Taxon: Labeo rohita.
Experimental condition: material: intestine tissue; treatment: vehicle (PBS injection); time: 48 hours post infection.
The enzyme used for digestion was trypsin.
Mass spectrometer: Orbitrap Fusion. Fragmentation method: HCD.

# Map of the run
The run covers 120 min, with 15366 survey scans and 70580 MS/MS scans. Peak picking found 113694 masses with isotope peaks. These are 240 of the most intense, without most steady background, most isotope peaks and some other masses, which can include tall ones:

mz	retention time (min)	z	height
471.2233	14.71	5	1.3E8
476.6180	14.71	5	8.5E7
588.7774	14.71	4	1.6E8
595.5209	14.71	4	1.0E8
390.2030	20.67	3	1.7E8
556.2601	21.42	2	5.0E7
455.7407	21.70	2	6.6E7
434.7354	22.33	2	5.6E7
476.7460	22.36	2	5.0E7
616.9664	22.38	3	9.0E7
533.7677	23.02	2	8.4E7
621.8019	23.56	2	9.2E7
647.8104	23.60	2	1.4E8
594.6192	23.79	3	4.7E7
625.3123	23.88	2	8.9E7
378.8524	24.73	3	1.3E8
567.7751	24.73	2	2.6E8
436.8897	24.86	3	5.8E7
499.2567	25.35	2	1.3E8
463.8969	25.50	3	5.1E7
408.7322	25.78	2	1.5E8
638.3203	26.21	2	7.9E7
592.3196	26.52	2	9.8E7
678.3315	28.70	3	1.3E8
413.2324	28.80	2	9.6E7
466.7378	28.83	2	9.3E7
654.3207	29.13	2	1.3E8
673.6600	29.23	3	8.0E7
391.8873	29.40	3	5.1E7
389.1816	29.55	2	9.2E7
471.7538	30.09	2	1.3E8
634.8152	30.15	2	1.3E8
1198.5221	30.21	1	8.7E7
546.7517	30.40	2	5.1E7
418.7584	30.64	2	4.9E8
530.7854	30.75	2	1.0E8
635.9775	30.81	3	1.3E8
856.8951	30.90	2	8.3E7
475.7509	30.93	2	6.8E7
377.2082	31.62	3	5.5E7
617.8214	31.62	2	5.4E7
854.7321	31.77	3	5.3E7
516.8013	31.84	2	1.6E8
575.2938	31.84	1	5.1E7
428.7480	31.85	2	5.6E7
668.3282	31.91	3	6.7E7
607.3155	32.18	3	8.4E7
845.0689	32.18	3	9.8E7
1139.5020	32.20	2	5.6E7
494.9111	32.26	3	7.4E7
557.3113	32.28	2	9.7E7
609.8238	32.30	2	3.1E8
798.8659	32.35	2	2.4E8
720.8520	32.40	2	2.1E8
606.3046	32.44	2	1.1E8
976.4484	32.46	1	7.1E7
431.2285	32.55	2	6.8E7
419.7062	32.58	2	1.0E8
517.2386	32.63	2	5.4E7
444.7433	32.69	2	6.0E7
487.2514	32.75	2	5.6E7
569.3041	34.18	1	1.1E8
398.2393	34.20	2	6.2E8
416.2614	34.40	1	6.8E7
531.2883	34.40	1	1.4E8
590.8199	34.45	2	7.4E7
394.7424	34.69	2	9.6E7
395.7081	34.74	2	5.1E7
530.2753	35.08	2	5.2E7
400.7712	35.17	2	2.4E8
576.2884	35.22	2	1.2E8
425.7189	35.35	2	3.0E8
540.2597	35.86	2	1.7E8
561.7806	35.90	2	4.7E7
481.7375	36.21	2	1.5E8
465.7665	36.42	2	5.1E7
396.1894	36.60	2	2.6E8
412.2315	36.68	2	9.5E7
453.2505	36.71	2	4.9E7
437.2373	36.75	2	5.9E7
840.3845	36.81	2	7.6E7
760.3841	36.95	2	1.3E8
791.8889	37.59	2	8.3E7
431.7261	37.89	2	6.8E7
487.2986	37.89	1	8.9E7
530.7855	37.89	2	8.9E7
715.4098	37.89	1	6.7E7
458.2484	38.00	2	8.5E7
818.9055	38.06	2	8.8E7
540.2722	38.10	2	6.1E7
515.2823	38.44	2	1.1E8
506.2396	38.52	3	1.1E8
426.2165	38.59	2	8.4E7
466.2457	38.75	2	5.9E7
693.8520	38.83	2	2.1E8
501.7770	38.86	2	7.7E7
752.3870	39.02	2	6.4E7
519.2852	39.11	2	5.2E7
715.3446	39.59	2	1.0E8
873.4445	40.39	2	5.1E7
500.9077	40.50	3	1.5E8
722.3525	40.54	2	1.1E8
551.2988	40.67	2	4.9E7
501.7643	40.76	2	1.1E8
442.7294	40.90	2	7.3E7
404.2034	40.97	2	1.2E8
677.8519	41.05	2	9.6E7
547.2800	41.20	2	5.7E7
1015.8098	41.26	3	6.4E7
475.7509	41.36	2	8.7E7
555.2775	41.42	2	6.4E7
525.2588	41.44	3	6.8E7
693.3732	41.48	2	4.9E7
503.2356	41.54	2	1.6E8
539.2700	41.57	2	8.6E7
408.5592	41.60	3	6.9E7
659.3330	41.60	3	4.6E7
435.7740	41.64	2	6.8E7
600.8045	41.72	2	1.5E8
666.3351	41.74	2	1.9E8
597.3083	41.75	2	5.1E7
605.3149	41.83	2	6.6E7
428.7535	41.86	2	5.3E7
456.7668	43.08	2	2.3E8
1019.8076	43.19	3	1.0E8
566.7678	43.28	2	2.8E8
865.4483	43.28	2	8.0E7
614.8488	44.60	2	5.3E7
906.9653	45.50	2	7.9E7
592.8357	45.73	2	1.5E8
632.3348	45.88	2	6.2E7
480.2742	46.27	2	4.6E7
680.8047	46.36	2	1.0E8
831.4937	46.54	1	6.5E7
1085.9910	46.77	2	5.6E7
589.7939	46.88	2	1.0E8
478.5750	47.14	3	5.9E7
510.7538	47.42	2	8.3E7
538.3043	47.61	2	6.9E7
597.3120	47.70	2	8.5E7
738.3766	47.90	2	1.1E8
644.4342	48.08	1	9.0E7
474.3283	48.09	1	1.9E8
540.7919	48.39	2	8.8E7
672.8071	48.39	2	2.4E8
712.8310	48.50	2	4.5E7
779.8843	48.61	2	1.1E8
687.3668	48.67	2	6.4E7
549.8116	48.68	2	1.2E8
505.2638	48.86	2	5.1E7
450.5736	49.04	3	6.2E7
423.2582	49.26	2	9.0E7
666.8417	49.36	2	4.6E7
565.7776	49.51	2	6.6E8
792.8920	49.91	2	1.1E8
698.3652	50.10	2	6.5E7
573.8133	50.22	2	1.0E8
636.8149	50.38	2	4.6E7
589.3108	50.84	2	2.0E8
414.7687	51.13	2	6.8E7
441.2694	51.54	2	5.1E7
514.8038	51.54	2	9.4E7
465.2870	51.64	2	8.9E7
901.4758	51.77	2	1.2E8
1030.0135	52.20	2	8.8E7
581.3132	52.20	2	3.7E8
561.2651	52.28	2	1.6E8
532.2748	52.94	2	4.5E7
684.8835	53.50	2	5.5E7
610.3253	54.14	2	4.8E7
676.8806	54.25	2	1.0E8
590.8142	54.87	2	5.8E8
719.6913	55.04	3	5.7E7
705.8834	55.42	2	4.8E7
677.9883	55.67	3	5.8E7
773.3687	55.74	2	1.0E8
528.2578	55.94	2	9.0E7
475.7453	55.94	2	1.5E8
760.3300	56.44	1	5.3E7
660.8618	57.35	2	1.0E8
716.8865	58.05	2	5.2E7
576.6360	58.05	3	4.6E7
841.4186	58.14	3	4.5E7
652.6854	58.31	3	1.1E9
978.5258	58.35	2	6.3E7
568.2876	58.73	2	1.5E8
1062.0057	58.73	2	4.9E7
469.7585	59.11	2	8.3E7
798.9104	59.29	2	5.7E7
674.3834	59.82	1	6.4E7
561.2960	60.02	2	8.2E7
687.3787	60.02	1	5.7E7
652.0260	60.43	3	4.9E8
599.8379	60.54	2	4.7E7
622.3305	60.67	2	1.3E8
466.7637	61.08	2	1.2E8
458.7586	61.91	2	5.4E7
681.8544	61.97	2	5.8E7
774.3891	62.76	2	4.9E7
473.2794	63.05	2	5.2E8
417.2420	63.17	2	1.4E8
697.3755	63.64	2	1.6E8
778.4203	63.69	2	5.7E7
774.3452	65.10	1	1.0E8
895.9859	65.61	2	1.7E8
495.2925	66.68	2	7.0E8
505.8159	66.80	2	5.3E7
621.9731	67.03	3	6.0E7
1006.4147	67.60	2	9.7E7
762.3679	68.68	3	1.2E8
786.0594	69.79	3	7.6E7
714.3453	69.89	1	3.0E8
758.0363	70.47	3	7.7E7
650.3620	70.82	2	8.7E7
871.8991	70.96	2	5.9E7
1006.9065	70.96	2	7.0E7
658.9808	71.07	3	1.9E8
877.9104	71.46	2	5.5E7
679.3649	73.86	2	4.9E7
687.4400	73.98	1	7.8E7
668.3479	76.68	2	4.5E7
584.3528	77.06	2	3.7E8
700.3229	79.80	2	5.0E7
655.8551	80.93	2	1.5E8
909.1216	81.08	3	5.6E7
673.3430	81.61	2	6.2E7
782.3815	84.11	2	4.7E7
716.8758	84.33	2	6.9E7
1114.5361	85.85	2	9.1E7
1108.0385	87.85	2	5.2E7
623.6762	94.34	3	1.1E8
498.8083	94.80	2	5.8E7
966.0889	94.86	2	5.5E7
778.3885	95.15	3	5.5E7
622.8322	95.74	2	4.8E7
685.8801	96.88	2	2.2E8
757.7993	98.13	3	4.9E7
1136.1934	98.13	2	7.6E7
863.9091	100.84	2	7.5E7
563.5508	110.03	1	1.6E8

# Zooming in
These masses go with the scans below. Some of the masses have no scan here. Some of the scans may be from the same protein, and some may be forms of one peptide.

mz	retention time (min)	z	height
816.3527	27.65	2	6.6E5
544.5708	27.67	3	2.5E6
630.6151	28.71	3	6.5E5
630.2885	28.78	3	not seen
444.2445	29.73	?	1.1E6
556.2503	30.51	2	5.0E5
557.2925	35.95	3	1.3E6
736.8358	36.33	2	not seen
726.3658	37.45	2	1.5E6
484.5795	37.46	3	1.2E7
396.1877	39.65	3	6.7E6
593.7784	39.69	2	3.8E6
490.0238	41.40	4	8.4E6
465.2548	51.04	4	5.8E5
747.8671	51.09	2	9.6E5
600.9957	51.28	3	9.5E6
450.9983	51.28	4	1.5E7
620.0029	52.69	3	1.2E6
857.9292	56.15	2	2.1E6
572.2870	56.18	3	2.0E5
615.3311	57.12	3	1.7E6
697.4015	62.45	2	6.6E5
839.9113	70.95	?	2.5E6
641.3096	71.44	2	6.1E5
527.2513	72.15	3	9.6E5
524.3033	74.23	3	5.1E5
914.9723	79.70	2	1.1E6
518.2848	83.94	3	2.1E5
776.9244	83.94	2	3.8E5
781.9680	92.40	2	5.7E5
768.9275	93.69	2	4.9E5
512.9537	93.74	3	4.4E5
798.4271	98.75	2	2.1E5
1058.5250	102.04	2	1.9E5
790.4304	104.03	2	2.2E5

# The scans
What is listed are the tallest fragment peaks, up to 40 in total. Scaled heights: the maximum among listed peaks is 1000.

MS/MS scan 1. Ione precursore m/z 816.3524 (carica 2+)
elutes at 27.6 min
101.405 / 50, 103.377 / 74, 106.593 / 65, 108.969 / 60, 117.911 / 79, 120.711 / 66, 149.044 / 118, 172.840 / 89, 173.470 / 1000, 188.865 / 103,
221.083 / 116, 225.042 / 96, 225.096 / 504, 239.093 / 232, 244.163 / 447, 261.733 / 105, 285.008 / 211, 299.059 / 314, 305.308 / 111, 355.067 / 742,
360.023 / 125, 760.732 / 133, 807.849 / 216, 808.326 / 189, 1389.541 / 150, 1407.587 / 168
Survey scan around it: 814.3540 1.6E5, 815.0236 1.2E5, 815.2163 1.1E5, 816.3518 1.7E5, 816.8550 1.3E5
First choice: SHTDNMDSSVDQAPK - low, 60%
Protein: NDRG1-like isoform X1 (ROHU_021023, A0A498MVL4), if the peptide is right
Fragment assignments:
y2	244.163
y13	1407.587
b2	225.096
prec-NH3^2+	807.849

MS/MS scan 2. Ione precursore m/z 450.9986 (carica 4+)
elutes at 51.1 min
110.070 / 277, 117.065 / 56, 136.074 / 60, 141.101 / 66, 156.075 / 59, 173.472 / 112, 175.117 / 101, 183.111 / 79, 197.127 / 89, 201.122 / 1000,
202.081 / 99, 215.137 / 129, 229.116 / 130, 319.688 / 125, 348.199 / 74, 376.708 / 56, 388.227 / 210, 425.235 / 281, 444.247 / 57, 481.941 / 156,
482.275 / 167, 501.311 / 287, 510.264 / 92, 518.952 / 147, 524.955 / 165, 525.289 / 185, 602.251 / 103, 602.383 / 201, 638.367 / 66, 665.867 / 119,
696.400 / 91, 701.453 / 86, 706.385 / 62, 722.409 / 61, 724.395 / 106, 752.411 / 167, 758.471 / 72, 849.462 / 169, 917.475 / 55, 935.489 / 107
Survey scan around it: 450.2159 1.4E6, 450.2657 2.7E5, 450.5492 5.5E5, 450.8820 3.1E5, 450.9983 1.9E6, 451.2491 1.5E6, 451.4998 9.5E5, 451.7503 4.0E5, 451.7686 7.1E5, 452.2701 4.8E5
First choice: DLEIERPVPGGHINVR - very high, 99%
Protein: NDRG1-like isoform X1 (ROHU_021023, A0A498MVL4)
Fragment assignments:
y1	175.117
y3	388.227
y4	501.311
y5	638.367
y5^2+	319.688
y6^2+	348.199
y7	752.411
y7^2+	376.708
y8	849.462
y8^2+	425.235
y12^2+	665.867
y12^3+	444.247
y13^2+	722.409
y13^3+	481.941
y14^3+	524.955
b2	229.116
a2	201.122
internal PV	197.127
Imm-H	110.070
y13^3+ isotope	482.275
y14^3+ isotope	525.289

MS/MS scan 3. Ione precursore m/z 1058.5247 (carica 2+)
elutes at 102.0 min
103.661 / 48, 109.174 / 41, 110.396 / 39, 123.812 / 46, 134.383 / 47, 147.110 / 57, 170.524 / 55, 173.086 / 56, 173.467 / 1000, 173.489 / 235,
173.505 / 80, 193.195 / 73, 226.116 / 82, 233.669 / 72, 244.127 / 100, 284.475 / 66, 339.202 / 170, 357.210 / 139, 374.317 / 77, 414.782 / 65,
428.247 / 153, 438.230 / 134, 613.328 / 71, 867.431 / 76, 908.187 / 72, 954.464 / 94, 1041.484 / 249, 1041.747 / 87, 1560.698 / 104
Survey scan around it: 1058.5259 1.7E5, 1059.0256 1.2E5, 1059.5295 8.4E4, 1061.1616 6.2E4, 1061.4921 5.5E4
First choice: [+43.0058]-VTIAQGYDALSSMANIAGYK - low, 40%
Protein: NAD(P) transhydrogenase, mitochondrial (ROHU_027523, A0A498MHD6), if the peptide is right
Fragment assignments:
y1	147.110
y4	438.230
y8	867.431
y9	954.464
b2	244.127
b3	357.210
b4	428.247
b6	613.328
b2-H2O	226.116
b3-H2O	339.202

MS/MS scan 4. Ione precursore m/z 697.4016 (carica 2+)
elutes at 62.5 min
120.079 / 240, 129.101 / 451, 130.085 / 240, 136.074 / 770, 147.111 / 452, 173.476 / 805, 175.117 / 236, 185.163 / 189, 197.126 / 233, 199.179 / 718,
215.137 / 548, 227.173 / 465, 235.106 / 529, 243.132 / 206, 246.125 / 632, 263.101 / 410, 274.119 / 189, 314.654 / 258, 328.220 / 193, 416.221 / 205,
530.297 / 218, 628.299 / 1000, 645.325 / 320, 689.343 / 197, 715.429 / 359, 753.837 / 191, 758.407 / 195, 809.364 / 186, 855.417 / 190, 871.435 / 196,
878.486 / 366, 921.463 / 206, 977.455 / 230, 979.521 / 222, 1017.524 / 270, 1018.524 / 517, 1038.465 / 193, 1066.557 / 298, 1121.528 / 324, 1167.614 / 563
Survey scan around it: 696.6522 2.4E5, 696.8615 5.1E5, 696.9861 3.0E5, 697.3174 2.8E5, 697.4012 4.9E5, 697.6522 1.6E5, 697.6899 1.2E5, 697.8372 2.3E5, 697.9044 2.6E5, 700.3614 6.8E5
First choice: LLTSTYSPVLTAK - high, 90%
Protein: Xaa-Pro aminopeptidase 2 (ROHU_032309, A0A498LGG3)
Fragment assignments:
y1	147.111
y7	715.429
y8	878.486
y11	1167.614
b2	227.173
b3	328.220
y1-H2O	129.101
y1-NH3	130.085
a2	199.179
Imm-Y	136.074

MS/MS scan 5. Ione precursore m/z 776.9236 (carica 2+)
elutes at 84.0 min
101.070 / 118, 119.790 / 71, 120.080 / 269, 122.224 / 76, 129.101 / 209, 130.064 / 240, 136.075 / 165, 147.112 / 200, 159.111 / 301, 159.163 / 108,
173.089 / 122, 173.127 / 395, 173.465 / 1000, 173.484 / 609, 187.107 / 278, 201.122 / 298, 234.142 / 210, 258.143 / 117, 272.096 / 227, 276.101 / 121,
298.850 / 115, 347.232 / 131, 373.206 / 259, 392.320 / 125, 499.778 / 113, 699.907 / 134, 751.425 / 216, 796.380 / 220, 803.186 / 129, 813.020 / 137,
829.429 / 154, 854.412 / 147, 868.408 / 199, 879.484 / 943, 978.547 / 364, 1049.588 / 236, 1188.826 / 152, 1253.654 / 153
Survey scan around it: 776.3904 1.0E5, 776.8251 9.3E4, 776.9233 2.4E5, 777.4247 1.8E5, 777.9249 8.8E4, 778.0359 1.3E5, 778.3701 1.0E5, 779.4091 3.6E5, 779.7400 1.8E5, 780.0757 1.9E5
First choice: SVIGM[+15.9949]AVGAGAYILSK - very high, 99%
Protein: NDRG1-like isoform X1 (ROHU_021023, A0A498MVL4)
Fragment assignments:
y1	147.112
y2	234.142
y3	347.232
y7	751.425
y9	879.484
y10	978.547
y11	1049.588
y13	1253.654
b2	187.107
y1-H2O	129.101
a2	159.111
Imm-Y	136.075

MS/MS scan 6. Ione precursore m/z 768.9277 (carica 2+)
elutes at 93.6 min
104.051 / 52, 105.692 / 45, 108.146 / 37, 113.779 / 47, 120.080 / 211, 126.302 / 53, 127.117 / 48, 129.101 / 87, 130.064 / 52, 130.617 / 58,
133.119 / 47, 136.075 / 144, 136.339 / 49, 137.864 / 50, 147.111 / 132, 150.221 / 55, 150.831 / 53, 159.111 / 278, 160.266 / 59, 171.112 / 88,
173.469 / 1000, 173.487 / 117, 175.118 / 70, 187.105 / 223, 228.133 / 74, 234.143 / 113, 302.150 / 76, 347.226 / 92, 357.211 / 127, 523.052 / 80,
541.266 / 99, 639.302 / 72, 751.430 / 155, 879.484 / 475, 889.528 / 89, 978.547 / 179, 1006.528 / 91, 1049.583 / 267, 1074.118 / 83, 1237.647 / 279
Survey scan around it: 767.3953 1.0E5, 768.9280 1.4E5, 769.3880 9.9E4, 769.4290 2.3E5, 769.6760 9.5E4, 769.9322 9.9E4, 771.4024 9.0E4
Against scan 5, this peptide measures about 15.99 Da lighter. The peaks in common include that scan's b2, y1, y2, y3, y7, y9, y10 and y11. Moved by the same mass: scan 5's y13 to 1237.647.
First choice: SVIGMAVGAGAYILSK - very high, 99%
Protein: NDRG1-like isoform X1 (ROHU_021023, A0A498MVL4)
Fragment assignments:
y1	147.111
y2	234.143
y3	347.226
y7	751.430
y9	879.484
y10	978.547
y11	1049.583
y13	1237.647
b2	187.105
b4	357.211
y1-H2O	129.101
b6-H2O	541.266
a2	159.111
internal IG	171.112
internal AVG	228.133
internal IGM	302.150
Imm-M	104.051
Imm-Y	136.075

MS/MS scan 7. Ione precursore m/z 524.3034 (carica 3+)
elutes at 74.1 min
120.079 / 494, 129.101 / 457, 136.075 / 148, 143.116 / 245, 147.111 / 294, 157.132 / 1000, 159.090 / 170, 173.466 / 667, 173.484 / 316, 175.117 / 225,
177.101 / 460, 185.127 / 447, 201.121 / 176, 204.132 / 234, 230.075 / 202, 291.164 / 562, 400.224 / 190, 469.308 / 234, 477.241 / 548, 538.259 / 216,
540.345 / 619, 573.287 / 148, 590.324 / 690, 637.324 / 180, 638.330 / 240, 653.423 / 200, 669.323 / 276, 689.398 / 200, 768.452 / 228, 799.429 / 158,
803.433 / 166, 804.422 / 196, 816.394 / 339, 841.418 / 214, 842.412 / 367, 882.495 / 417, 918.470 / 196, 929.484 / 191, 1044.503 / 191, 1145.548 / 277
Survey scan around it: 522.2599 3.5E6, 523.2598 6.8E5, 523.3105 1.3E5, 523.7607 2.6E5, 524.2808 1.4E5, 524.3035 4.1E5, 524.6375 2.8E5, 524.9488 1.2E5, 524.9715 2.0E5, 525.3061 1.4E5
First choice: KGGIIAIDNVLWSGK - very high, 99%
Protein: Catechol O-methyltransferase domain-containing protein 1 (H4Q32_016261, A0ABQ8M7R9)
Fragment assignments:
y1	147.111
y2	204.132
y3	291.164
y4	477.241
y5	590.324
y6	689.398
y7	803.433
b5	469.308
b6	540.345
b7	653.423
b8	768.452
b9	882.495
y1-H2O	129.101
Imm-W	159.090

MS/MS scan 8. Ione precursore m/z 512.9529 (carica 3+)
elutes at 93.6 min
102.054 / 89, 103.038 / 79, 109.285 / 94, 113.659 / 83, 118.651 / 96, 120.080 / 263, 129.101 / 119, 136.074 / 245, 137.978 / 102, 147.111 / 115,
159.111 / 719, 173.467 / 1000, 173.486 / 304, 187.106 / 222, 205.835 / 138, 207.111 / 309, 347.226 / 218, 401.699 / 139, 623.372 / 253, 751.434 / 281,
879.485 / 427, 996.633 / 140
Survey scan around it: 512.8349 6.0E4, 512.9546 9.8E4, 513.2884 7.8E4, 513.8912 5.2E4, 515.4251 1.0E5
Same neutral mass as scan 6, in a different charge state and at about the same time. The peaks in common include scan 6's b2, y1, y3, y7 and y9.
First choice: SVIGMAVGAGAYILSK - high, 90%
Protein: NDRG1-like isoform X1 (ROHU_021023, A0A498MVL4)
Fragment assignments:
y1	147.111
y3	347.226
y5	623.372
y7	751.434
y9	879.485
b2	187.106
y1-H2O	129.101
a2	159.111
Imm-Y	136.074

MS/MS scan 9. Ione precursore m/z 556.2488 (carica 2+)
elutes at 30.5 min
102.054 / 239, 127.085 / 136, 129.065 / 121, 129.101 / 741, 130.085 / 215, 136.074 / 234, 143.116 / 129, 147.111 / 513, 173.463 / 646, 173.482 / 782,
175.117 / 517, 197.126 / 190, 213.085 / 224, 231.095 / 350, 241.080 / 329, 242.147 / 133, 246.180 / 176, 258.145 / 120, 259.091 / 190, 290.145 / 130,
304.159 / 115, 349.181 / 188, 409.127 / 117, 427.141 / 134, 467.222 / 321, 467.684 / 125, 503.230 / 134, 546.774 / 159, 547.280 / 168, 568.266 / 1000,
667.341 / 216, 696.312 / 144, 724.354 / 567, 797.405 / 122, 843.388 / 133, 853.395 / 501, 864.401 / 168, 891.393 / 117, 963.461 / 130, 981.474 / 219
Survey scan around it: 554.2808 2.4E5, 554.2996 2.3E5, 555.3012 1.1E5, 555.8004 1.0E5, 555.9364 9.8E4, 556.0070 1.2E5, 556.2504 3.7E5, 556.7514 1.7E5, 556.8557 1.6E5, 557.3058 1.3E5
First choice: EEEGVTYER - very high, 99%
Protein: DEP domain-containing mTOR-interacting isoform X1 (ROHU_019517, A0A498N5V1)
Fragment assignments:
y1	175.117
y2	304.159
y3	467.222
y4	568.266
y5	667.341
y6	724.354
y7	853.395
b2	259.091
b2-H2O	241.080
b4-H2O	427.141
a1	102.054
a2	231.095
Imm-Y	136.074

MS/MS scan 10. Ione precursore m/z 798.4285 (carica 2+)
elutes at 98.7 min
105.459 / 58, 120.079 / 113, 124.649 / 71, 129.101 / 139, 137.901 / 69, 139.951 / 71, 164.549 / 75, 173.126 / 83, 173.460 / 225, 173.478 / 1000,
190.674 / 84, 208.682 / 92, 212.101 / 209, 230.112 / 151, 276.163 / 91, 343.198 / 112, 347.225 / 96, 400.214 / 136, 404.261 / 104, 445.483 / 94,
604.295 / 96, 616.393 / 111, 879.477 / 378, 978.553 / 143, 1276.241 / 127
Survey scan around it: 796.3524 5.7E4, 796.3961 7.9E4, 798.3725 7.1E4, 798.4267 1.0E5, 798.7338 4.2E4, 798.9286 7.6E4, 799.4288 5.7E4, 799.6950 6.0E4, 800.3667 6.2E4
First choice: [+43.0058]-SVIGM[+15.9949]AVGAGAYILSK - low, 40%
Protein: NDRG1-like isoform X1 (ROHU_021023, A0A498MVL4), if the peptide is right
Fragment assignments:
y3	347.225
y9	879.477
y10	978.553
b2	230.112
b3	343.198
b4	400.214
y1-H2O	129.101
b2-H2O	212.101

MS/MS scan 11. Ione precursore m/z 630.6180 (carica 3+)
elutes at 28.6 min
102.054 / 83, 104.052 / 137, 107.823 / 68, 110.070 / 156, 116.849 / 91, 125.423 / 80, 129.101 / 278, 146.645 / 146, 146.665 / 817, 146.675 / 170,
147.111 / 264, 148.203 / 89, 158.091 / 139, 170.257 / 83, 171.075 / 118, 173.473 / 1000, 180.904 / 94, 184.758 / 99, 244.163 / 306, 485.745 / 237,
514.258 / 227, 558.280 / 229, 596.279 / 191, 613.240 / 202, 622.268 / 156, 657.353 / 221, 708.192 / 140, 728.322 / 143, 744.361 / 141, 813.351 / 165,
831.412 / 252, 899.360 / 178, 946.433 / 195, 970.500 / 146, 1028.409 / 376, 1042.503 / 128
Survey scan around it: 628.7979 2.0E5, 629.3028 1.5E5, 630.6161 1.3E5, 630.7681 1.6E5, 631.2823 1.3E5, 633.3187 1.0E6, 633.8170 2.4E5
First choice: TRSHTDN[+0.9840]MDSSVDQAPK - low, 60%; or TRSHTDNMDSSVDQAPK at M+1 - very low, 25%
A deamidated peptide is hard to tell from a heavier isotope of the unmodified one.
Protein: NDRG1-like isoform X1 (ROHU_021023, A0A498MVL4)
Fragment assignments for the leading candidate:
y1	147.111
y2	244.163
y5	558.280
y6	657.353
y8	831.412
y9	946.433
b7	813.351
y1-H2O	129.101
Imm-M	104.052
Imm-H	110.070

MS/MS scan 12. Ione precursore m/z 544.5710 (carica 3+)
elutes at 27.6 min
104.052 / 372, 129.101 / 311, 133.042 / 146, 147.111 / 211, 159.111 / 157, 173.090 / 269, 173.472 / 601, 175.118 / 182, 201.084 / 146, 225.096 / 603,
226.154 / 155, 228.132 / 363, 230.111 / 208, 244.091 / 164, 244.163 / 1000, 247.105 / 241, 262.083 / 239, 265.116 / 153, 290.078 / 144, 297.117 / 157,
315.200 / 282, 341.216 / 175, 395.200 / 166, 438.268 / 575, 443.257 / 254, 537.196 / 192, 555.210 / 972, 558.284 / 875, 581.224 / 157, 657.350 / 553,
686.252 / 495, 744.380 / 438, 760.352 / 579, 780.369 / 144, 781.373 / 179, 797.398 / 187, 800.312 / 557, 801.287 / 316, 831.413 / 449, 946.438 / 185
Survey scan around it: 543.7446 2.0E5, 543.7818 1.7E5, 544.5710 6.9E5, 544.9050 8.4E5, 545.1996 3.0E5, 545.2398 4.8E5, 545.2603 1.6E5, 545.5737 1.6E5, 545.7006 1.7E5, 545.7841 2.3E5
First choice: SHTDNMDSSVDQAPK - very high, 99%
Protein: NDRG1-like isoform X1 (ROHU_021023, A0A498MVL4)
Fragment assignments:
y1	147.111
y2	244.163
y3	315.200
y4	443.257
y5	558.284
y6	657.350
y7	744.380
y8	831.413
y9	946.438
b2	225.096
b5	555.210
b6	686.252
y1-H2O	129.101
y2-H2O	226.154
b5-H2O	537.196
internal DQ	244.091
Imm-M	104.052

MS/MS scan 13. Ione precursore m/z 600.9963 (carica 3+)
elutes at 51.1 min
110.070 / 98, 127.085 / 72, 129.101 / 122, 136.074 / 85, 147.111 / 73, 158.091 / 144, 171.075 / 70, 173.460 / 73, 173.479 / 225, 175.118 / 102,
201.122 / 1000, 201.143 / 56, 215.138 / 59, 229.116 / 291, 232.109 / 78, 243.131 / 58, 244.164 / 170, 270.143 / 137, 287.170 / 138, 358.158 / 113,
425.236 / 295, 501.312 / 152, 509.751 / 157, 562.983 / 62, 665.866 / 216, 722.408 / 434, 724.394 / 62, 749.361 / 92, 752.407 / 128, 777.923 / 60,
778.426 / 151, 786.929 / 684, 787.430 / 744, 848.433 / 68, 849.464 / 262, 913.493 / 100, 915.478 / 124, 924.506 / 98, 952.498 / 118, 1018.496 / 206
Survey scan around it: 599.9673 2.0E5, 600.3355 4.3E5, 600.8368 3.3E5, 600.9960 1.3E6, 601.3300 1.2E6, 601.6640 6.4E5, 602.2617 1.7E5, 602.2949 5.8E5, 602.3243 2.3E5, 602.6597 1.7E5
Same neutral mass as scan 2, in a different charge state and at about the same time. Recurring here: scan 2's b2, y1, y4, y7, y8, y8^2+, y12^2+ and y13^2+.
First choice: DLEIERPVPGGHINVR - high, 90%
Protein: NDRG1-like isoform X1 (ROHU_021023, A0A498MVL4)
Fragment assignments:
y1	175.118
y4	501.312
y7	752.407
y8	849.464
y8^2+	425.236
y12^2+	665.866
y13^2+	722.408
y14^2+	786.929
b2	229.116
b3	358.158
b8	952.498
y1-NH3	158.091
y14-H2O^2+	777.923
a2	201.122
a8	924.506
internal LE-CO	215.138
internal LE	243.131
Imm-H	110.070
y14^2+ isotope	787.430

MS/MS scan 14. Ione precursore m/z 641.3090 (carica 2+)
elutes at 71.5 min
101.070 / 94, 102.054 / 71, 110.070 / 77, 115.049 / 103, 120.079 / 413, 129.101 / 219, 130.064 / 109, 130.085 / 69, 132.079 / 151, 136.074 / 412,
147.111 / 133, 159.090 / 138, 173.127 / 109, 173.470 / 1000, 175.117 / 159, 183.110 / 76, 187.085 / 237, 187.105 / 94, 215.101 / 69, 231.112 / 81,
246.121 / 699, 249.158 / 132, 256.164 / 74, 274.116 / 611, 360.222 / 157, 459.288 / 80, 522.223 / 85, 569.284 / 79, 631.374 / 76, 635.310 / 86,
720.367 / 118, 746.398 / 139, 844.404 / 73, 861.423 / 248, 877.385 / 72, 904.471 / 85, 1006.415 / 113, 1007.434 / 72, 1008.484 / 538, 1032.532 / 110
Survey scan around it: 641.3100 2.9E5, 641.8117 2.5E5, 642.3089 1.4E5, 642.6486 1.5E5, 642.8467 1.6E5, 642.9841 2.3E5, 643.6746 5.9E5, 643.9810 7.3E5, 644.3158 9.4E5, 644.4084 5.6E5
First choice: SWFDDATVNVK - very high, 99%
Protein: Butyrophilin subfamily 1 member A1-like isoform X2 (ROHU_009973, A0A498LW97)
Fragment assignments:
y1	147.111
y3	360.222
y4	459.288
y6	631.374
y7	746.398
y8	861.423
y9	1008.484
b2	274.116
y1-H2O	129.101
y1-NH3	130.085
y8-NH3	844.404
a2	246.121
Imm-F	120.079
Imm-W	159.090

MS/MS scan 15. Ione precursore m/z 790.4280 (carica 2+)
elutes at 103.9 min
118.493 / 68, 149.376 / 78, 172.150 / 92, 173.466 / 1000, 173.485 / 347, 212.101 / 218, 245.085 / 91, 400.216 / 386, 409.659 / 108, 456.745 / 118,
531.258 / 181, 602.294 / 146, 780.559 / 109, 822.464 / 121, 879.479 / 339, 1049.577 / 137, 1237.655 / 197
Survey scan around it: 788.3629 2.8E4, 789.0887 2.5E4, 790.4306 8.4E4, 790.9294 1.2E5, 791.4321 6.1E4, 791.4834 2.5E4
First choice: [+43.0058]-SVIGMAVGAGAYILSK - low, 40%
Protein: NDRG1-like isoform X1 (ROHU_021023, A0A498MVL4), if the peptide is right
Fragment assignments:
y8	822.464
y9	879.479
y11	1049.577
y13	1237.655
b4	400.216
b5	531.258
b6	602.294
b2-H2O	212.101

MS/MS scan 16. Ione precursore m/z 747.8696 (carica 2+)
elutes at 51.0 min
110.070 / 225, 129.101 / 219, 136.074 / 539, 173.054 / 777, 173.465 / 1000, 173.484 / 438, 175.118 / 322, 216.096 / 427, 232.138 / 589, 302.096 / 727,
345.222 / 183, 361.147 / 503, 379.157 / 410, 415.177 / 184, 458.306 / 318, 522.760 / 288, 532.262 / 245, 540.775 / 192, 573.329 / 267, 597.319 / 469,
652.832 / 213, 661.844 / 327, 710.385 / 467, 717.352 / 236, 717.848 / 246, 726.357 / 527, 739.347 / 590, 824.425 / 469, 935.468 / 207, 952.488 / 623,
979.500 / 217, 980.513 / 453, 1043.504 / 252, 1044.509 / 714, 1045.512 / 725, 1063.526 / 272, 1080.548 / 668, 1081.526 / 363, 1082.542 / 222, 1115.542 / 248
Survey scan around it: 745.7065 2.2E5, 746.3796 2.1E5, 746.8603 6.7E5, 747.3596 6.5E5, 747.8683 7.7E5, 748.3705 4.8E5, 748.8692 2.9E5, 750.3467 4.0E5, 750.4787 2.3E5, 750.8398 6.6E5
First choice: [+43.0058]-EEIQQNHDLIGR - high, 90%
Protein: NDRG1-like isoform X1 (ROHU_021023, A0A498MVL4)
Fragment assignments:
y1	175.118
y2	232.138
y3	345.222
y4	458.306
y5	573.329
y6	710.385
y7	824.425
y8	952.488
y9	1080.548
y9^2+	540.775
y10^2+	597.319
y11^2+	661.844
b1	173.054
b2	302.096
b3	415.177
y8-NH3	935.468
y9-NH3	1063.526
y9-NH3^2+	532.262
y11-H2O^2+	652.832
prec-NH3^2+	739.347
Imm-H	110.070

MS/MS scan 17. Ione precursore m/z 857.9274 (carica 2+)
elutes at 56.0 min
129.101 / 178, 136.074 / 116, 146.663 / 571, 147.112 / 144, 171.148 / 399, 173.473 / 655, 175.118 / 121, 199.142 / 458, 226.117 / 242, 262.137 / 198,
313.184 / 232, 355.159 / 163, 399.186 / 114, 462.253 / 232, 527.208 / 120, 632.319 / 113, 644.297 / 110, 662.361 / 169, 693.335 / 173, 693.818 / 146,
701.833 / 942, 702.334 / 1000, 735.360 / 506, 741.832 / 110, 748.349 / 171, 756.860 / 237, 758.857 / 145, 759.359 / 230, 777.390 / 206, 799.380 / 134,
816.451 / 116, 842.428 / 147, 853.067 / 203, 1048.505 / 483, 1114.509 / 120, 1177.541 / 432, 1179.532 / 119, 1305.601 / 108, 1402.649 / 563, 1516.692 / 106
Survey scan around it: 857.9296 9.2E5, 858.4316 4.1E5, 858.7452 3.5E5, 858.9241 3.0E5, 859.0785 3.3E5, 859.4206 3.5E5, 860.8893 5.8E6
First choice: VVNPQEGDVDSISIDK - very high, 99%
Protein: Catechol O-methyltransferase domain-containing protein 1 (H4Q32_016261, A0ABQ8M7R9)
Fragment assignments:
y1	147.112
y2	262.137
y4	462.253
y6	662.361
y7	777.390
y10	1048.505
y11	1177.541
y12	1305.601
y13	1402.649
y13^2+	701.833
y14	1516.692
y14^2+	758.857
b2	199.142
b3	313.184
y1-H2O	129.101
y12-H2O^2+	644.297
y15-H2O^2+	799.380
a2	171.148
internal PQ	226.117
internal PQE	355.159
y13^2+ isotope	702.334
y14^2+ isotope	759.359

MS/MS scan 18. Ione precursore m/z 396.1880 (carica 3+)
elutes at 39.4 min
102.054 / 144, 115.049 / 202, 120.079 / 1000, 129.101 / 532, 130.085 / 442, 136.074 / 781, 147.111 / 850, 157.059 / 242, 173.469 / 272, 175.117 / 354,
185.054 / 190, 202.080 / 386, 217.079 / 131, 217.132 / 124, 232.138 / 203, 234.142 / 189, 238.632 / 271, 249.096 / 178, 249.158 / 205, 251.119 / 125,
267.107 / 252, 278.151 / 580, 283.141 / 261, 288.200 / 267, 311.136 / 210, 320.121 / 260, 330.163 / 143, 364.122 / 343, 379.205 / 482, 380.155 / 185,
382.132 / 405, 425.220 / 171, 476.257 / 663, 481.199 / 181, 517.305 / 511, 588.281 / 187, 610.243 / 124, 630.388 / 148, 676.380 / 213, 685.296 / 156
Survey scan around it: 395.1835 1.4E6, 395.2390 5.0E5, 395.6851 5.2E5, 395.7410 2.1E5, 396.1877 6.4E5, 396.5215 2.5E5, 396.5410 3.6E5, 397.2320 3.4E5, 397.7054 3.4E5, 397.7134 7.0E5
First choice: EHDVETPFGR - very high, 99%
Protein: NDRG1-like isoform X1 (ROHU_021023, A0A498MVL4)
Fragment assignments:
y1	175.117
y2	232.138
y3	379.205
y4	476.257
y4^2+	238.632
b2	267.107
b3	382.132
b4	481.199
b5	610.243
b2-H2O	249.096
b3-H2O	364.122
a1	102.054
internal VET	330.163
Imm-F	120.079

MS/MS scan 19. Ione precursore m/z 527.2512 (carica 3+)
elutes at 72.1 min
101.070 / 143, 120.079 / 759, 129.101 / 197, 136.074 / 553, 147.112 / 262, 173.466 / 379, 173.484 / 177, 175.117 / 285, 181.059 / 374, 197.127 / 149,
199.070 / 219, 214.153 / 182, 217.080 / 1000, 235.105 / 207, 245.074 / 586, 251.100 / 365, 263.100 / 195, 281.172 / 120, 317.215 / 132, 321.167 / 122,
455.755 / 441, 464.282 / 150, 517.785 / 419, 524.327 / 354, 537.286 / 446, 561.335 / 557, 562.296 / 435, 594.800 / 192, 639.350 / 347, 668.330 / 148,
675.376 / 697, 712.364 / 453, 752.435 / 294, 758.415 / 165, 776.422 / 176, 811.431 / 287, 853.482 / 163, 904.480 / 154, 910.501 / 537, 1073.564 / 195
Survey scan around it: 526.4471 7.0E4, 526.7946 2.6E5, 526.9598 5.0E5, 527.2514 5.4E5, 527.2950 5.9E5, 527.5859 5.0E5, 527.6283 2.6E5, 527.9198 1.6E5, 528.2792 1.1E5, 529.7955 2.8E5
First choice: DEFDYGTLDHVIR - very high, 99%
Protein: NAD(P) transhydrogenase, mitochondrial (ROHU_027523, A0A498MHD6)
Fragment assignments:
y1	175.117
y4	524.327
y5	639.350
y6	752.435
y7	853.482
y8	910.501
y8^2+	455.755
y9	1073.564
y9^2+	537.286
y10^2+	594.800
y11^2+	668.330
b2	245.074
a2	217.080
internal FD-CO	235.105
internal FD	263.100
Imm-F	120.079
Imm-Y	136.074
Further peaks fit a co-eluting peptide: YRLELTQNPFGLK (3+, m/z 526.96): y1 147.112, y3 317.215, y4 464.282, y5 561.335, b4 562.296, b5 675.376, b6 776.422, b7 904.480

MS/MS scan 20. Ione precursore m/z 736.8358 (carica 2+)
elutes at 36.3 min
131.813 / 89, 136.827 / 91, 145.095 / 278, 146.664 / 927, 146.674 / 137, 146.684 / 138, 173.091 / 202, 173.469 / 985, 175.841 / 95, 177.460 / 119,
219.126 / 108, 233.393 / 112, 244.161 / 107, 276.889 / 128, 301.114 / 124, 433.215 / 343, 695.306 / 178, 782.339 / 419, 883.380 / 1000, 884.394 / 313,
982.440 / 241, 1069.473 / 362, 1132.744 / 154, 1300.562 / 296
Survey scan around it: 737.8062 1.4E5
First choice: TASGSSVTSFDGNRS - very high, 99%
Protein: NDRG1-like isoform X1 (ROHU_021023, A0A498MVL4)
Fragment assignments:
y4	433.215
y6	695.306
y7	782.339
y8	883.380
y9	982.440
y10	1069.473
y13	1300.562
b2	173.091
a2	145.095

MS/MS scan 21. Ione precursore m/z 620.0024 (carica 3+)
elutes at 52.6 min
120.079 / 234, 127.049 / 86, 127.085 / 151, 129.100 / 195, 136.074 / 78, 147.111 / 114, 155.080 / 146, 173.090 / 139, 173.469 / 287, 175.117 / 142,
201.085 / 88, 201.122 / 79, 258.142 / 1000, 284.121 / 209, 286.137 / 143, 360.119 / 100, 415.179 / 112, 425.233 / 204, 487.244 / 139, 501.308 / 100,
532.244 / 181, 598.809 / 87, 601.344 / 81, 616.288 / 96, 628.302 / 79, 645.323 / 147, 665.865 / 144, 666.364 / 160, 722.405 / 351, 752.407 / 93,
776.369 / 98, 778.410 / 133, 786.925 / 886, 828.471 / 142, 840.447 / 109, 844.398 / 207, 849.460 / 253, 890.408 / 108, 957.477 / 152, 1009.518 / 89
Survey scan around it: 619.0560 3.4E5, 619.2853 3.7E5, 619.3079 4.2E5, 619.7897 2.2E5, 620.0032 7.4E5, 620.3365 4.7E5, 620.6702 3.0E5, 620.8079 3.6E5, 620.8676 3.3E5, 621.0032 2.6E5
First choice: [+57.0215]-DLEIERPVPGGHINVR - very low, 35%; or D[+57.0215]LEIERPVPGGHINVR - very low, 25%
Too few site-determining ions to place the modification firmly.
Protein: NDRG1-like isoform X1 (ROHU_021023, A0A498MVL4), if the peptide is right
Fragment assignments for the leading candidate:
y1	175.117
y4	501.308
y7	752.407
y8	849.460
y8^2+	425.233
y11^2+	601.344
y12^2+	665.865
y13^2+	722.405
y14^2+	786.925
b2	286.137
b3	415.179
b8	1009.518
y14-NH3^2+	778.410
a2	258.142
internal PG-CO	127.085
internal PG	155.080
y12^2+ isotope	666.364

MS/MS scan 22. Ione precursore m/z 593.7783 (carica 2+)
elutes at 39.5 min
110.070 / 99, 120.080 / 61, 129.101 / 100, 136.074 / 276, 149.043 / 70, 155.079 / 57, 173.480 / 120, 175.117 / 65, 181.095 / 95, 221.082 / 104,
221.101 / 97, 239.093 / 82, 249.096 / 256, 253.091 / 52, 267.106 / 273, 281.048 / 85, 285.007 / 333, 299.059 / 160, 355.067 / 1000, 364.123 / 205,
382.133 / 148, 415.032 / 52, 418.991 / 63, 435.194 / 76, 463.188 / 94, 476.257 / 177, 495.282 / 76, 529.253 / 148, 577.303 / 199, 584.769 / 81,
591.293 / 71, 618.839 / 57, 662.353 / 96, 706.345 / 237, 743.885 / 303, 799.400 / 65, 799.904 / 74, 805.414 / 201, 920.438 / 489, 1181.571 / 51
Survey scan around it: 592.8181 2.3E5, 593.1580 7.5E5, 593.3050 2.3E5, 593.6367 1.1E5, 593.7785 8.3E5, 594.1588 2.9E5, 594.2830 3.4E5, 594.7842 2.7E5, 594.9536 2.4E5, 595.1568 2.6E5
Same neutral mass as scan 18, at another charge and at about the same time. The peaks in common include scan 18's b2, b3, y1 and y4.
First choice: EHDVETPFGR - very high, 99%
Protein: NDRG1-like isoform X1 (ROHU_021023, A0A498MVL4)
Fragment assignments:
y1	175.117
y4	476.257
y5	577.303
y6	706.345
y7	805.414
y8	920.438
y9^2+	529.253
b2	267.106
b3	382.133
b2-H2O	249.096
b3-H2O	364.123
b4-H2O	463.188
prec-H2O^2+	584.769
internal HD	253.091
Imm-H	110.070
Imm-F	120.080

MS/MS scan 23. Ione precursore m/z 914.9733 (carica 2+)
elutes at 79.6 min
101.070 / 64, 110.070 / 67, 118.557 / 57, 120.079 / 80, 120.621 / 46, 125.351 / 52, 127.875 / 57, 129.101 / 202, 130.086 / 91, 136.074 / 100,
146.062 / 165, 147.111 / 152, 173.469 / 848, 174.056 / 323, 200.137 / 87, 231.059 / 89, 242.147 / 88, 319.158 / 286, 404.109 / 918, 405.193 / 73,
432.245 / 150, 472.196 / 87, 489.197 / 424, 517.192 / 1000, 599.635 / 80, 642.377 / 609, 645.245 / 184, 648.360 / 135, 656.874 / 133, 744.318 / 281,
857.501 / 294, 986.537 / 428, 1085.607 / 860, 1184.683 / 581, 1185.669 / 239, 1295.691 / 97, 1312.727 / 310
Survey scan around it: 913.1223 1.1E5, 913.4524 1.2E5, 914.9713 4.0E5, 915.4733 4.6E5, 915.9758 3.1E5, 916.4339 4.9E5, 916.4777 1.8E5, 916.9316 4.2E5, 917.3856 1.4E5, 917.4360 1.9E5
First choice: [+42.0106]-MDDIQVVESKPLIGDK - very high, 99%
Protein: NDRG1-like isoform X1 (ROHU_021023, A0A498MVL4)
Fragment assignments:
y1	147.111
y3	319.158
y4	432.245
y6	642.377
y8	857.501
y9	986.537
y10	1085.607
y11	1184.683
y12	1312.727
y12^2+	656.874
b1	174.056
b3	404.109
b4	517.192
b5	645.245
b6	744.318
y1-H2O	129.101
y1-NH3	130.086
y12-NH3	1295.691
y12-NH3^2+	648.360
a1	146.062
a4	489.197
internal DD	231.059
internal IQ	242.147
internal DDIQ	472.196
Imm-Q	101.070

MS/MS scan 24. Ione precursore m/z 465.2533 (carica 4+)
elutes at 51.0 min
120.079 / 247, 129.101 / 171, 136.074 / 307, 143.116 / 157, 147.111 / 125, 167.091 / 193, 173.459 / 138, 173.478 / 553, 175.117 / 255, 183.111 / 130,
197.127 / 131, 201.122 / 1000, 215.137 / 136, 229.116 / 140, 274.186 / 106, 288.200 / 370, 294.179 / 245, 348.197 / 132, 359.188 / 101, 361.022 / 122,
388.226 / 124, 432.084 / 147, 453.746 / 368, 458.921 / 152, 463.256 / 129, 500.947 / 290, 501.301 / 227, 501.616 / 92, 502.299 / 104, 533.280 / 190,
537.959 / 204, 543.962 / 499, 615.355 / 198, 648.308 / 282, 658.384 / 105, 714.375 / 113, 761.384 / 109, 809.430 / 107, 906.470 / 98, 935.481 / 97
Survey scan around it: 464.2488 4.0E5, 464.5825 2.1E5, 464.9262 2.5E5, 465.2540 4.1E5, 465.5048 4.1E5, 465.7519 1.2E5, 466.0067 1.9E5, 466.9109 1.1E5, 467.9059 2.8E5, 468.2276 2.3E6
Relative to scan 13, this peptide measures about 57.02 Da heavier. Recurring here: scan 13's b2 and y1. Moved by the same mass, divided by the ion's charge: that scan's y7 to 809.430, y8^2+ to 453.746.
First choice: DLEIERPVPGGH[+57.0215]INVR - moderate, 70%
Protein: NDRG1-like isoform X1 (ROHU_021023, A0A498MVL4), if the peptide is right
Fragment assignments:
y1	175.117
y2	274.186
y3	388.226
y5^2+	348.197
y7	809.430
y8^2+	453.746
y12^3+	463.256
y13^3+	500.947
y14^3+	543.962
b2	229.116
b8-NH3	935.481
a2	201.122
internal PVP	294.179

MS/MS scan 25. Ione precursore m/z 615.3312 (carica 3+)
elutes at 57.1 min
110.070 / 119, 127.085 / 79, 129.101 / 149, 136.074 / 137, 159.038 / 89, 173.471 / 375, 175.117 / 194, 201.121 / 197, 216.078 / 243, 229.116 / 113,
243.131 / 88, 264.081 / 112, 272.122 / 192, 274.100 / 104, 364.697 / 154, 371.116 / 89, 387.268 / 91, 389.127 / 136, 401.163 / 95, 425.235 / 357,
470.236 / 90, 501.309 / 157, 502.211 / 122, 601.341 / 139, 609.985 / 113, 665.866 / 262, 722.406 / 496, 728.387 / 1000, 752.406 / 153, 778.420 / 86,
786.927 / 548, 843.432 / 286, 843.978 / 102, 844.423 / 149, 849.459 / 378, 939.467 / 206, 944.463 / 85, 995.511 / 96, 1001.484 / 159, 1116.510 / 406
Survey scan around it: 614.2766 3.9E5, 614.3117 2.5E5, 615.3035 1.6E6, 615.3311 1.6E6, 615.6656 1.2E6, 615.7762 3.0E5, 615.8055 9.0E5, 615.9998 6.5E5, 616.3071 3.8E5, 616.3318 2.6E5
Compared with scan 13, the neutral mass is about 43.00 Da heavier. Recurring here: that scan's y1, y4, y7, y8, y8^2+, y12^2+, y13^2+ and y14^2+. Moved by the same mass: scan 13's b2 to 272.122, b3 to 401.163, b8 to 995.511.
First choice: [+43.0058]-DLEIERPVPGGHINVR - moderate, 70%
Protein: NDRG1-like isoform X1 (ROHU_021023, A0A498MVL4), if the peptide is right
Fragment assignments:
y1	175.117
y4	501.309
y7	752.406
y8	849.459
y8^2+	425.235
y11^2+	601.341
y12^2+	665.866
y13^2+	722.406
y14^2+	786.927
b1	159.038
b2	272.122
b3	401.163
b8	995.511
y14-NH3^2+	778.420
internal LE	243.131
Imm-H	110.070

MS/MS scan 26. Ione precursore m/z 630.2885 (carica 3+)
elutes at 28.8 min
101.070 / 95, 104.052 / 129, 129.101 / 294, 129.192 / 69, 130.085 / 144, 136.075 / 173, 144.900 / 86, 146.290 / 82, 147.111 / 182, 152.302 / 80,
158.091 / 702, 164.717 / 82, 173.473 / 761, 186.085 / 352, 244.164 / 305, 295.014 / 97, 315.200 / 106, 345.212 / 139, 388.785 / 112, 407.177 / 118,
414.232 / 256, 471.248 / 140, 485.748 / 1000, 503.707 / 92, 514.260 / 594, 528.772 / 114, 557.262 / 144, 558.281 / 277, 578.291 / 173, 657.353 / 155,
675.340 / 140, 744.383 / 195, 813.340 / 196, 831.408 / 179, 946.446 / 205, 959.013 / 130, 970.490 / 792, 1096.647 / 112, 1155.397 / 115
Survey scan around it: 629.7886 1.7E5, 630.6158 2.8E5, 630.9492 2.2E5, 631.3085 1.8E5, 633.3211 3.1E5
Relative to scan 12, the neutral mass is about 257.15 Da heavier. Recurring here: that scan's y1, y2, y3, y5, y6, y7, y8 and y9.
First choice: TRSHTDNMDSSVDQAPK - very high, 99%
Protein: NDRG1-like isoform X1 (ROHU_021023, A0A498MVL4)
Fragment assignments:
y1	147.111
y2	244.164
y3	315.200
y5	558.281
y6	657.353
y7	744.383
y8	831.408
y9	946.446
y1-H2O	129.101
y1-NH3	130.085
Imm-Q	101.070
Imm-M	104.052

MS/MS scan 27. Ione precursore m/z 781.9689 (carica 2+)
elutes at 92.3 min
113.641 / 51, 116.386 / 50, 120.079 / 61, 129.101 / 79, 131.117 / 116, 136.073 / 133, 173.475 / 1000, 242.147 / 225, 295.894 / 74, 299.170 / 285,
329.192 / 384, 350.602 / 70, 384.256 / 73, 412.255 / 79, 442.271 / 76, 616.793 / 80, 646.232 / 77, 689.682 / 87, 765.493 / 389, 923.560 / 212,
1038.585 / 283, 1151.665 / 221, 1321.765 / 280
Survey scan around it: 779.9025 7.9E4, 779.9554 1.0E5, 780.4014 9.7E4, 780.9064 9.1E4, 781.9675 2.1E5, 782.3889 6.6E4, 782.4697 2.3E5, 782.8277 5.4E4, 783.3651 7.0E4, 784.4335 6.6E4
First choice: LQGLLDSAPLLLPGR - very high, 99%
Protein: NAD(P) transhydrogenase, mitochondrial (ROHU_027523, A0A498MHD6)
Fragment assignments:
y3	329.192
y4	442.271
y7	765.493
y9	923.560
y10	1038.585
y11	1151.665
y13	1321.765
b2	242.147
b3	299.170
b4	412.255
a4	384.256

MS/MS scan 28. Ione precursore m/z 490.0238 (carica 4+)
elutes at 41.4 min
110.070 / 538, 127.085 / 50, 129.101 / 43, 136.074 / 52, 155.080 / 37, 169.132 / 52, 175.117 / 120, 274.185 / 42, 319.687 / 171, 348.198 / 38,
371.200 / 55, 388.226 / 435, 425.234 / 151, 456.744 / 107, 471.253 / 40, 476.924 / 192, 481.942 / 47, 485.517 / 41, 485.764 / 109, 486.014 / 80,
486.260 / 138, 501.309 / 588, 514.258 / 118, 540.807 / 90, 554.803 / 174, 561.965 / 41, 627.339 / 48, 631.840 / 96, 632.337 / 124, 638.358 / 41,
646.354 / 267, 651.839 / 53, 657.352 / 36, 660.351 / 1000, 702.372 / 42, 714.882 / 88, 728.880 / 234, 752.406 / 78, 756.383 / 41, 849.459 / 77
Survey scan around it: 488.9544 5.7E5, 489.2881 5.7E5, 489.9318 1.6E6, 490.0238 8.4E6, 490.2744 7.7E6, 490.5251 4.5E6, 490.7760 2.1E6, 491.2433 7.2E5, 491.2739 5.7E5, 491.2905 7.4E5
Relative to scan 13, the neutral mass is about 156.10 Da heavier. Shared peaks include that scan's y1, y4, y7, y8 and y8^2+. Shifted by that mass: scan 13's b3 to 514.258 (b4 here).
First choice: RDLEIERPVPGGHINVR - very high, 99%
Protein: NDRG1-like isoform X1 (ROHU_021023, A0A498MVL4)
Fragment assignments:
y1	175.117
y2	274.185
y3	388.226
y4	501.309
y5^2+	319.687
y6^2+	348.198
y7	752.406
y8	849.459
y8^2+	425.234
y13^3+	481.942
b4	514.258
b5	627.339
b6	756.383
b7^2+	456.744
b9^2+	554.803
b11^2+	631.840
b12^2+	660.351
b13^2+	728.880
b13^3+	486.260
b15^3+	561.965
y3-NH3	371.200
y12-NH3^2+	657.352
b12-NH3^2+	651.839
prec-H2O^4+	485.517
prec-NH3^4+	485.764
internal PG-CO	127.085
internal PG	155.080
Imm-H	110.070
prec-NH3^4+ isotope	486.014
b11^2+ isotope	632.337

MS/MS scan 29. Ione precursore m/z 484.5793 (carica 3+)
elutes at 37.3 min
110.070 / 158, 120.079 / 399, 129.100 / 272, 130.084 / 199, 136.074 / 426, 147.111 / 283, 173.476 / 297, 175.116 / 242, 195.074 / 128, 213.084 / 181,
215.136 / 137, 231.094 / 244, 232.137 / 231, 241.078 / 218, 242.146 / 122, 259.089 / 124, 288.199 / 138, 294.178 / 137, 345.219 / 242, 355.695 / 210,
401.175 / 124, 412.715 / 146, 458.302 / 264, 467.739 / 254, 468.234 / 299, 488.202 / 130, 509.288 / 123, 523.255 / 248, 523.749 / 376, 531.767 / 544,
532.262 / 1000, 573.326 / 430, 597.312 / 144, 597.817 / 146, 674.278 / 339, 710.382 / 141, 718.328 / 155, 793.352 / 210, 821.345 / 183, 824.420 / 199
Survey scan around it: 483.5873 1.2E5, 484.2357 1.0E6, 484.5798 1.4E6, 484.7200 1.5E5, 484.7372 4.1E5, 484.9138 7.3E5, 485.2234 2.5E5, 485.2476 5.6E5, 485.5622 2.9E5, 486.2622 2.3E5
Relative to scan 16, the neutral mass is about 43.01 Da lighter. Recurring here: scan 16's y1, y2, y3, y4, y5, y6, y7 and y10^2+. Moved by the same mass: scan 16's b2 to 259.089.
First choice: EEIQQNHDLIGR - very high, 99%
Protein: NDRG1-like isoform X1 (ROHU_021023, A0A498MVL4)
Fragment assignments:
y1	175.116
y2	232.137
y3	345.219
y4	458.302
y5	573.326
y6	710.382
y6^2+	355.695
y7	824.420
y7^2+	412.715
y10^2+	597.312
b2	259.089
y8-H2O^2+	467.739
y8-NH3^2+	468.234
y9-H2O^2+	531.767
y9-NH3^2+	532.262
b2-H2O	241.078
a2	231.094
internal IQ	242.146
Imm-H	110.070
y10^2+ isotope	597.817

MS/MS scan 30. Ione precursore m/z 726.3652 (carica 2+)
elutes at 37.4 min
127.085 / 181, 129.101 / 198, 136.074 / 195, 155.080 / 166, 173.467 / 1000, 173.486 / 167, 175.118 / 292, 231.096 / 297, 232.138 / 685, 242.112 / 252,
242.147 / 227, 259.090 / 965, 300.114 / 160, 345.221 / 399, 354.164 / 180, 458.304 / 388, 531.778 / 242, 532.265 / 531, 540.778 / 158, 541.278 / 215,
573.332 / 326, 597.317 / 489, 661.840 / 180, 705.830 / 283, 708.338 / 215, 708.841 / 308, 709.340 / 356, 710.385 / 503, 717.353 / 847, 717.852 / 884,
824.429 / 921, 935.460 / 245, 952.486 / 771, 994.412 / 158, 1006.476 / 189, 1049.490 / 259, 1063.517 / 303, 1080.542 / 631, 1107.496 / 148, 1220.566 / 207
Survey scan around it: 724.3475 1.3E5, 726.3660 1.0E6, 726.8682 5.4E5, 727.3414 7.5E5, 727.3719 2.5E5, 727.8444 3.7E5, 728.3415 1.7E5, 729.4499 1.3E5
The same neutral mass as scan 29, at another charge and at about the same time. Shared peaks include that scan's y1, y2, y3, y4, y5, y6, y7 and y10^2+.
First choice: EEIQQNHDLIGR - very high, 99%
Protein: NDRG1-like isoform X1 (ROHU_021023, A0A498MVL4)
Fragment assignments:
y1	175.118
y2	232.138
y3	345.221
y4	458.304
y5	573.332
y6	710.385
y7	824.429
y8	952.486
y9	1080.542
y9^2+	540.778
y10^2+	597.317
y11^2+	661.840
b2	259.090
b8	994.412
b9	1107.496
y8-NH3	935.460
y9-NH3	1063.517
y9-NH3^2+	532.265
b3-H2O	354.164
a2	231.096
prec-H2O^2+	717.353
prec-NH3^2+	717.852
internal IQ	242.147

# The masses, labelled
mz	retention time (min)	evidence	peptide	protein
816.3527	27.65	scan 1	SHTDNMDSSVDQAPK (uncertain)	NDRG1-like isoform X1 (A0A498MVL4), if the peptide is right
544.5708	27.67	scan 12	SHTDNMDSSVDQAPK	NDRG1-like isoform X1 (A0A498MVL4)
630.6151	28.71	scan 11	TRSHTDN[+0.9840]MDSSVDQAPK (uncertain)	NDRG1-like isoform X1 (A0A498MVL4)
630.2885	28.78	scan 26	TRSHTDNMDSSVDQAPK	NDRG1-like isoform X1 (A0A498MVL4)
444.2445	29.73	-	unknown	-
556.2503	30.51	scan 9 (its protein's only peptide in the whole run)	EEEGVTYER	DEP domain-containing mTOR-interacting isoform X1 (A0A498N5V1) (rests on one peptide)
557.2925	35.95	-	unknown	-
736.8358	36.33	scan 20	TASGSSVTSFDGNRS	NDRG1-like isoform X1 (A0A498MVL4)
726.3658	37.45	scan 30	EEIQQNHDLIGR	NDRG1-like isoform X1 (A0A498MVL4)
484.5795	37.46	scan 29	EEIQQNHDLIGR	NDRG1-like isoform X1 (A0A498MVL4)
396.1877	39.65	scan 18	EHDVETPFGR	NDRG1-like isoform X1 (A0A498MVL4)
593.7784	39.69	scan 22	EHDVETPFGR	NDRG1-like isoform X1 (A0A498MVL4)
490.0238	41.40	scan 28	RDLEIERPVPGGHINVR	NDRG1-like isoform X1 (A0A498MVL4)
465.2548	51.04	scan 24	DLEIERPVPGGH[+57.0215]INVR (uncertain)	NDRG1-like isoform X1 (A0A498MVL4), if the peptide is right
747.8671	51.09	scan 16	[+43.0058]-EEIQQNHDLIGR	NDRG1-like isoform X1 (A0A498MVL4)
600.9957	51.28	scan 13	DLEIERPVPGGHINVR	NDRG1-like isoform X1 (A0A498MVL4)
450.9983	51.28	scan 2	DLEIERPVPGGHINVR	NDRG1-like isoform X1 (A0A498MVL4)
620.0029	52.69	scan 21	[+57.0215]-DLEIERPVPGGHINVR (only a guess)	NDRG1-like isoform X1 (A0A498MVL4), if the peptide is right
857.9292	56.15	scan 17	VVNPQEGDVDSISIDK	Catechol O-methyltransferase domain-containing protein 1 (A0ABQ8M7R9)
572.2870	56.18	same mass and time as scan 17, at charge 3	VVNPQEGDVDSISIDK	Catechol O-methyltransferase domain-containing protein 1 (A0ABQ8M7R9)
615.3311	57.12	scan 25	[+43.0058]-DLEIERPVPGGHINVR (uncertain)	NDRG1-like isoform X1 (A0A498MVL4), if the peptide is right
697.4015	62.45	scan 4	LLTSTYSPVLTAK	Xaa-Pro aminopeptidase 2 (A0A498LGG3)
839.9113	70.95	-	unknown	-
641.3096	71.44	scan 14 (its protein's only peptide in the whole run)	SWFDDATVNVK	Butyrophilin subfamily 1 member A1-like isoform X2 (A0A498LW97) (rests on one peptide)
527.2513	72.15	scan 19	DEFDYGTLDHVIR	NAD(P) transhydrogenase, mitochondrial (A0A498MHD6)
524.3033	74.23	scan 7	KGGIIAIDNVLWSGK	Catechol O-methyltransferase domain-containing protein 1 (A0ABQ8M7R9)
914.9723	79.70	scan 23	[+42.0106]-MDDIQVVESKPLIGDK	NDRG1-like isoform X1 (A0A498MVL4)
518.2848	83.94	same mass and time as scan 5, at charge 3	SVIGM[+15.9949]AVGAGAYILSK	NDRG1-like isoform X1 (A0A498MVL4)
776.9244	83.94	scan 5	SVIGM[+15.9949]AVGAGAYILSK	NDRG1-like isoform X1 (A0A498MVL4)
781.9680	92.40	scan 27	LQGLLDSAPLLLPGR	NAD(P) transhydrogenase, mitochondrial (A0A498MHD6)
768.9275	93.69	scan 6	SVIGMAVGAGAYILSK	NDRG1-like isoform X1 (A0A498MVL4)
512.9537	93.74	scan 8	SVIGMAVGAGAYILSK	NDRG1-like isoform X1 (A0A498MVL4)
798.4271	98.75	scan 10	[+43.0058]-SVIGM[+15.9949]AVGAGAYILSK (only a guess)	NDRG1-like isoform X1 (A0A498MVL4), if the peptide is right
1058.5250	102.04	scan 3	[+43.0058]-VTIAQGYDALSSMANIAGYK (only a guess)	NAD(P) transhydrogenase, mitochondrial (A0A498MHD6), if the peptide is right
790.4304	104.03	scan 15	[+43.0058]-SVIGMAVGAGAYILSK (only a guess)	NDRG1-like isoform X1 (A0A498MVL4), if the peptide is right

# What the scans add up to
- Scans 2, 5, 6, 8, 11, 12, 13, 16, 18, 20, 22, 23, 26, 28, 29 and 30: 9 peptides of NDRG1-like isoform X1 (ROHU_021023, A0A498MVL4). These scans cover residues 165-180, 184-193, 262-277, 328-339, 364-380, 459-473 and 502-518 of its 524 residues. Scans 1, 10, 15, 21, 24 and 25 may belong here too.
- Scans 7 and 17: 2 peptides of Catechol O-methyltransferase domain-containing protein 1 (H4Q32_016261, A0ABQ8M7R9). These scans cover residues 165-195 of its 235 residues.
- Scans 19 and 27: 2 peptides of NAD(P) transhydrogenase, mitochondrial (ROHU_027523, A0A498MHD6). These scans cover residues 391-403 and 722-736 of its 1044 residues. Scan 3 may belong here too.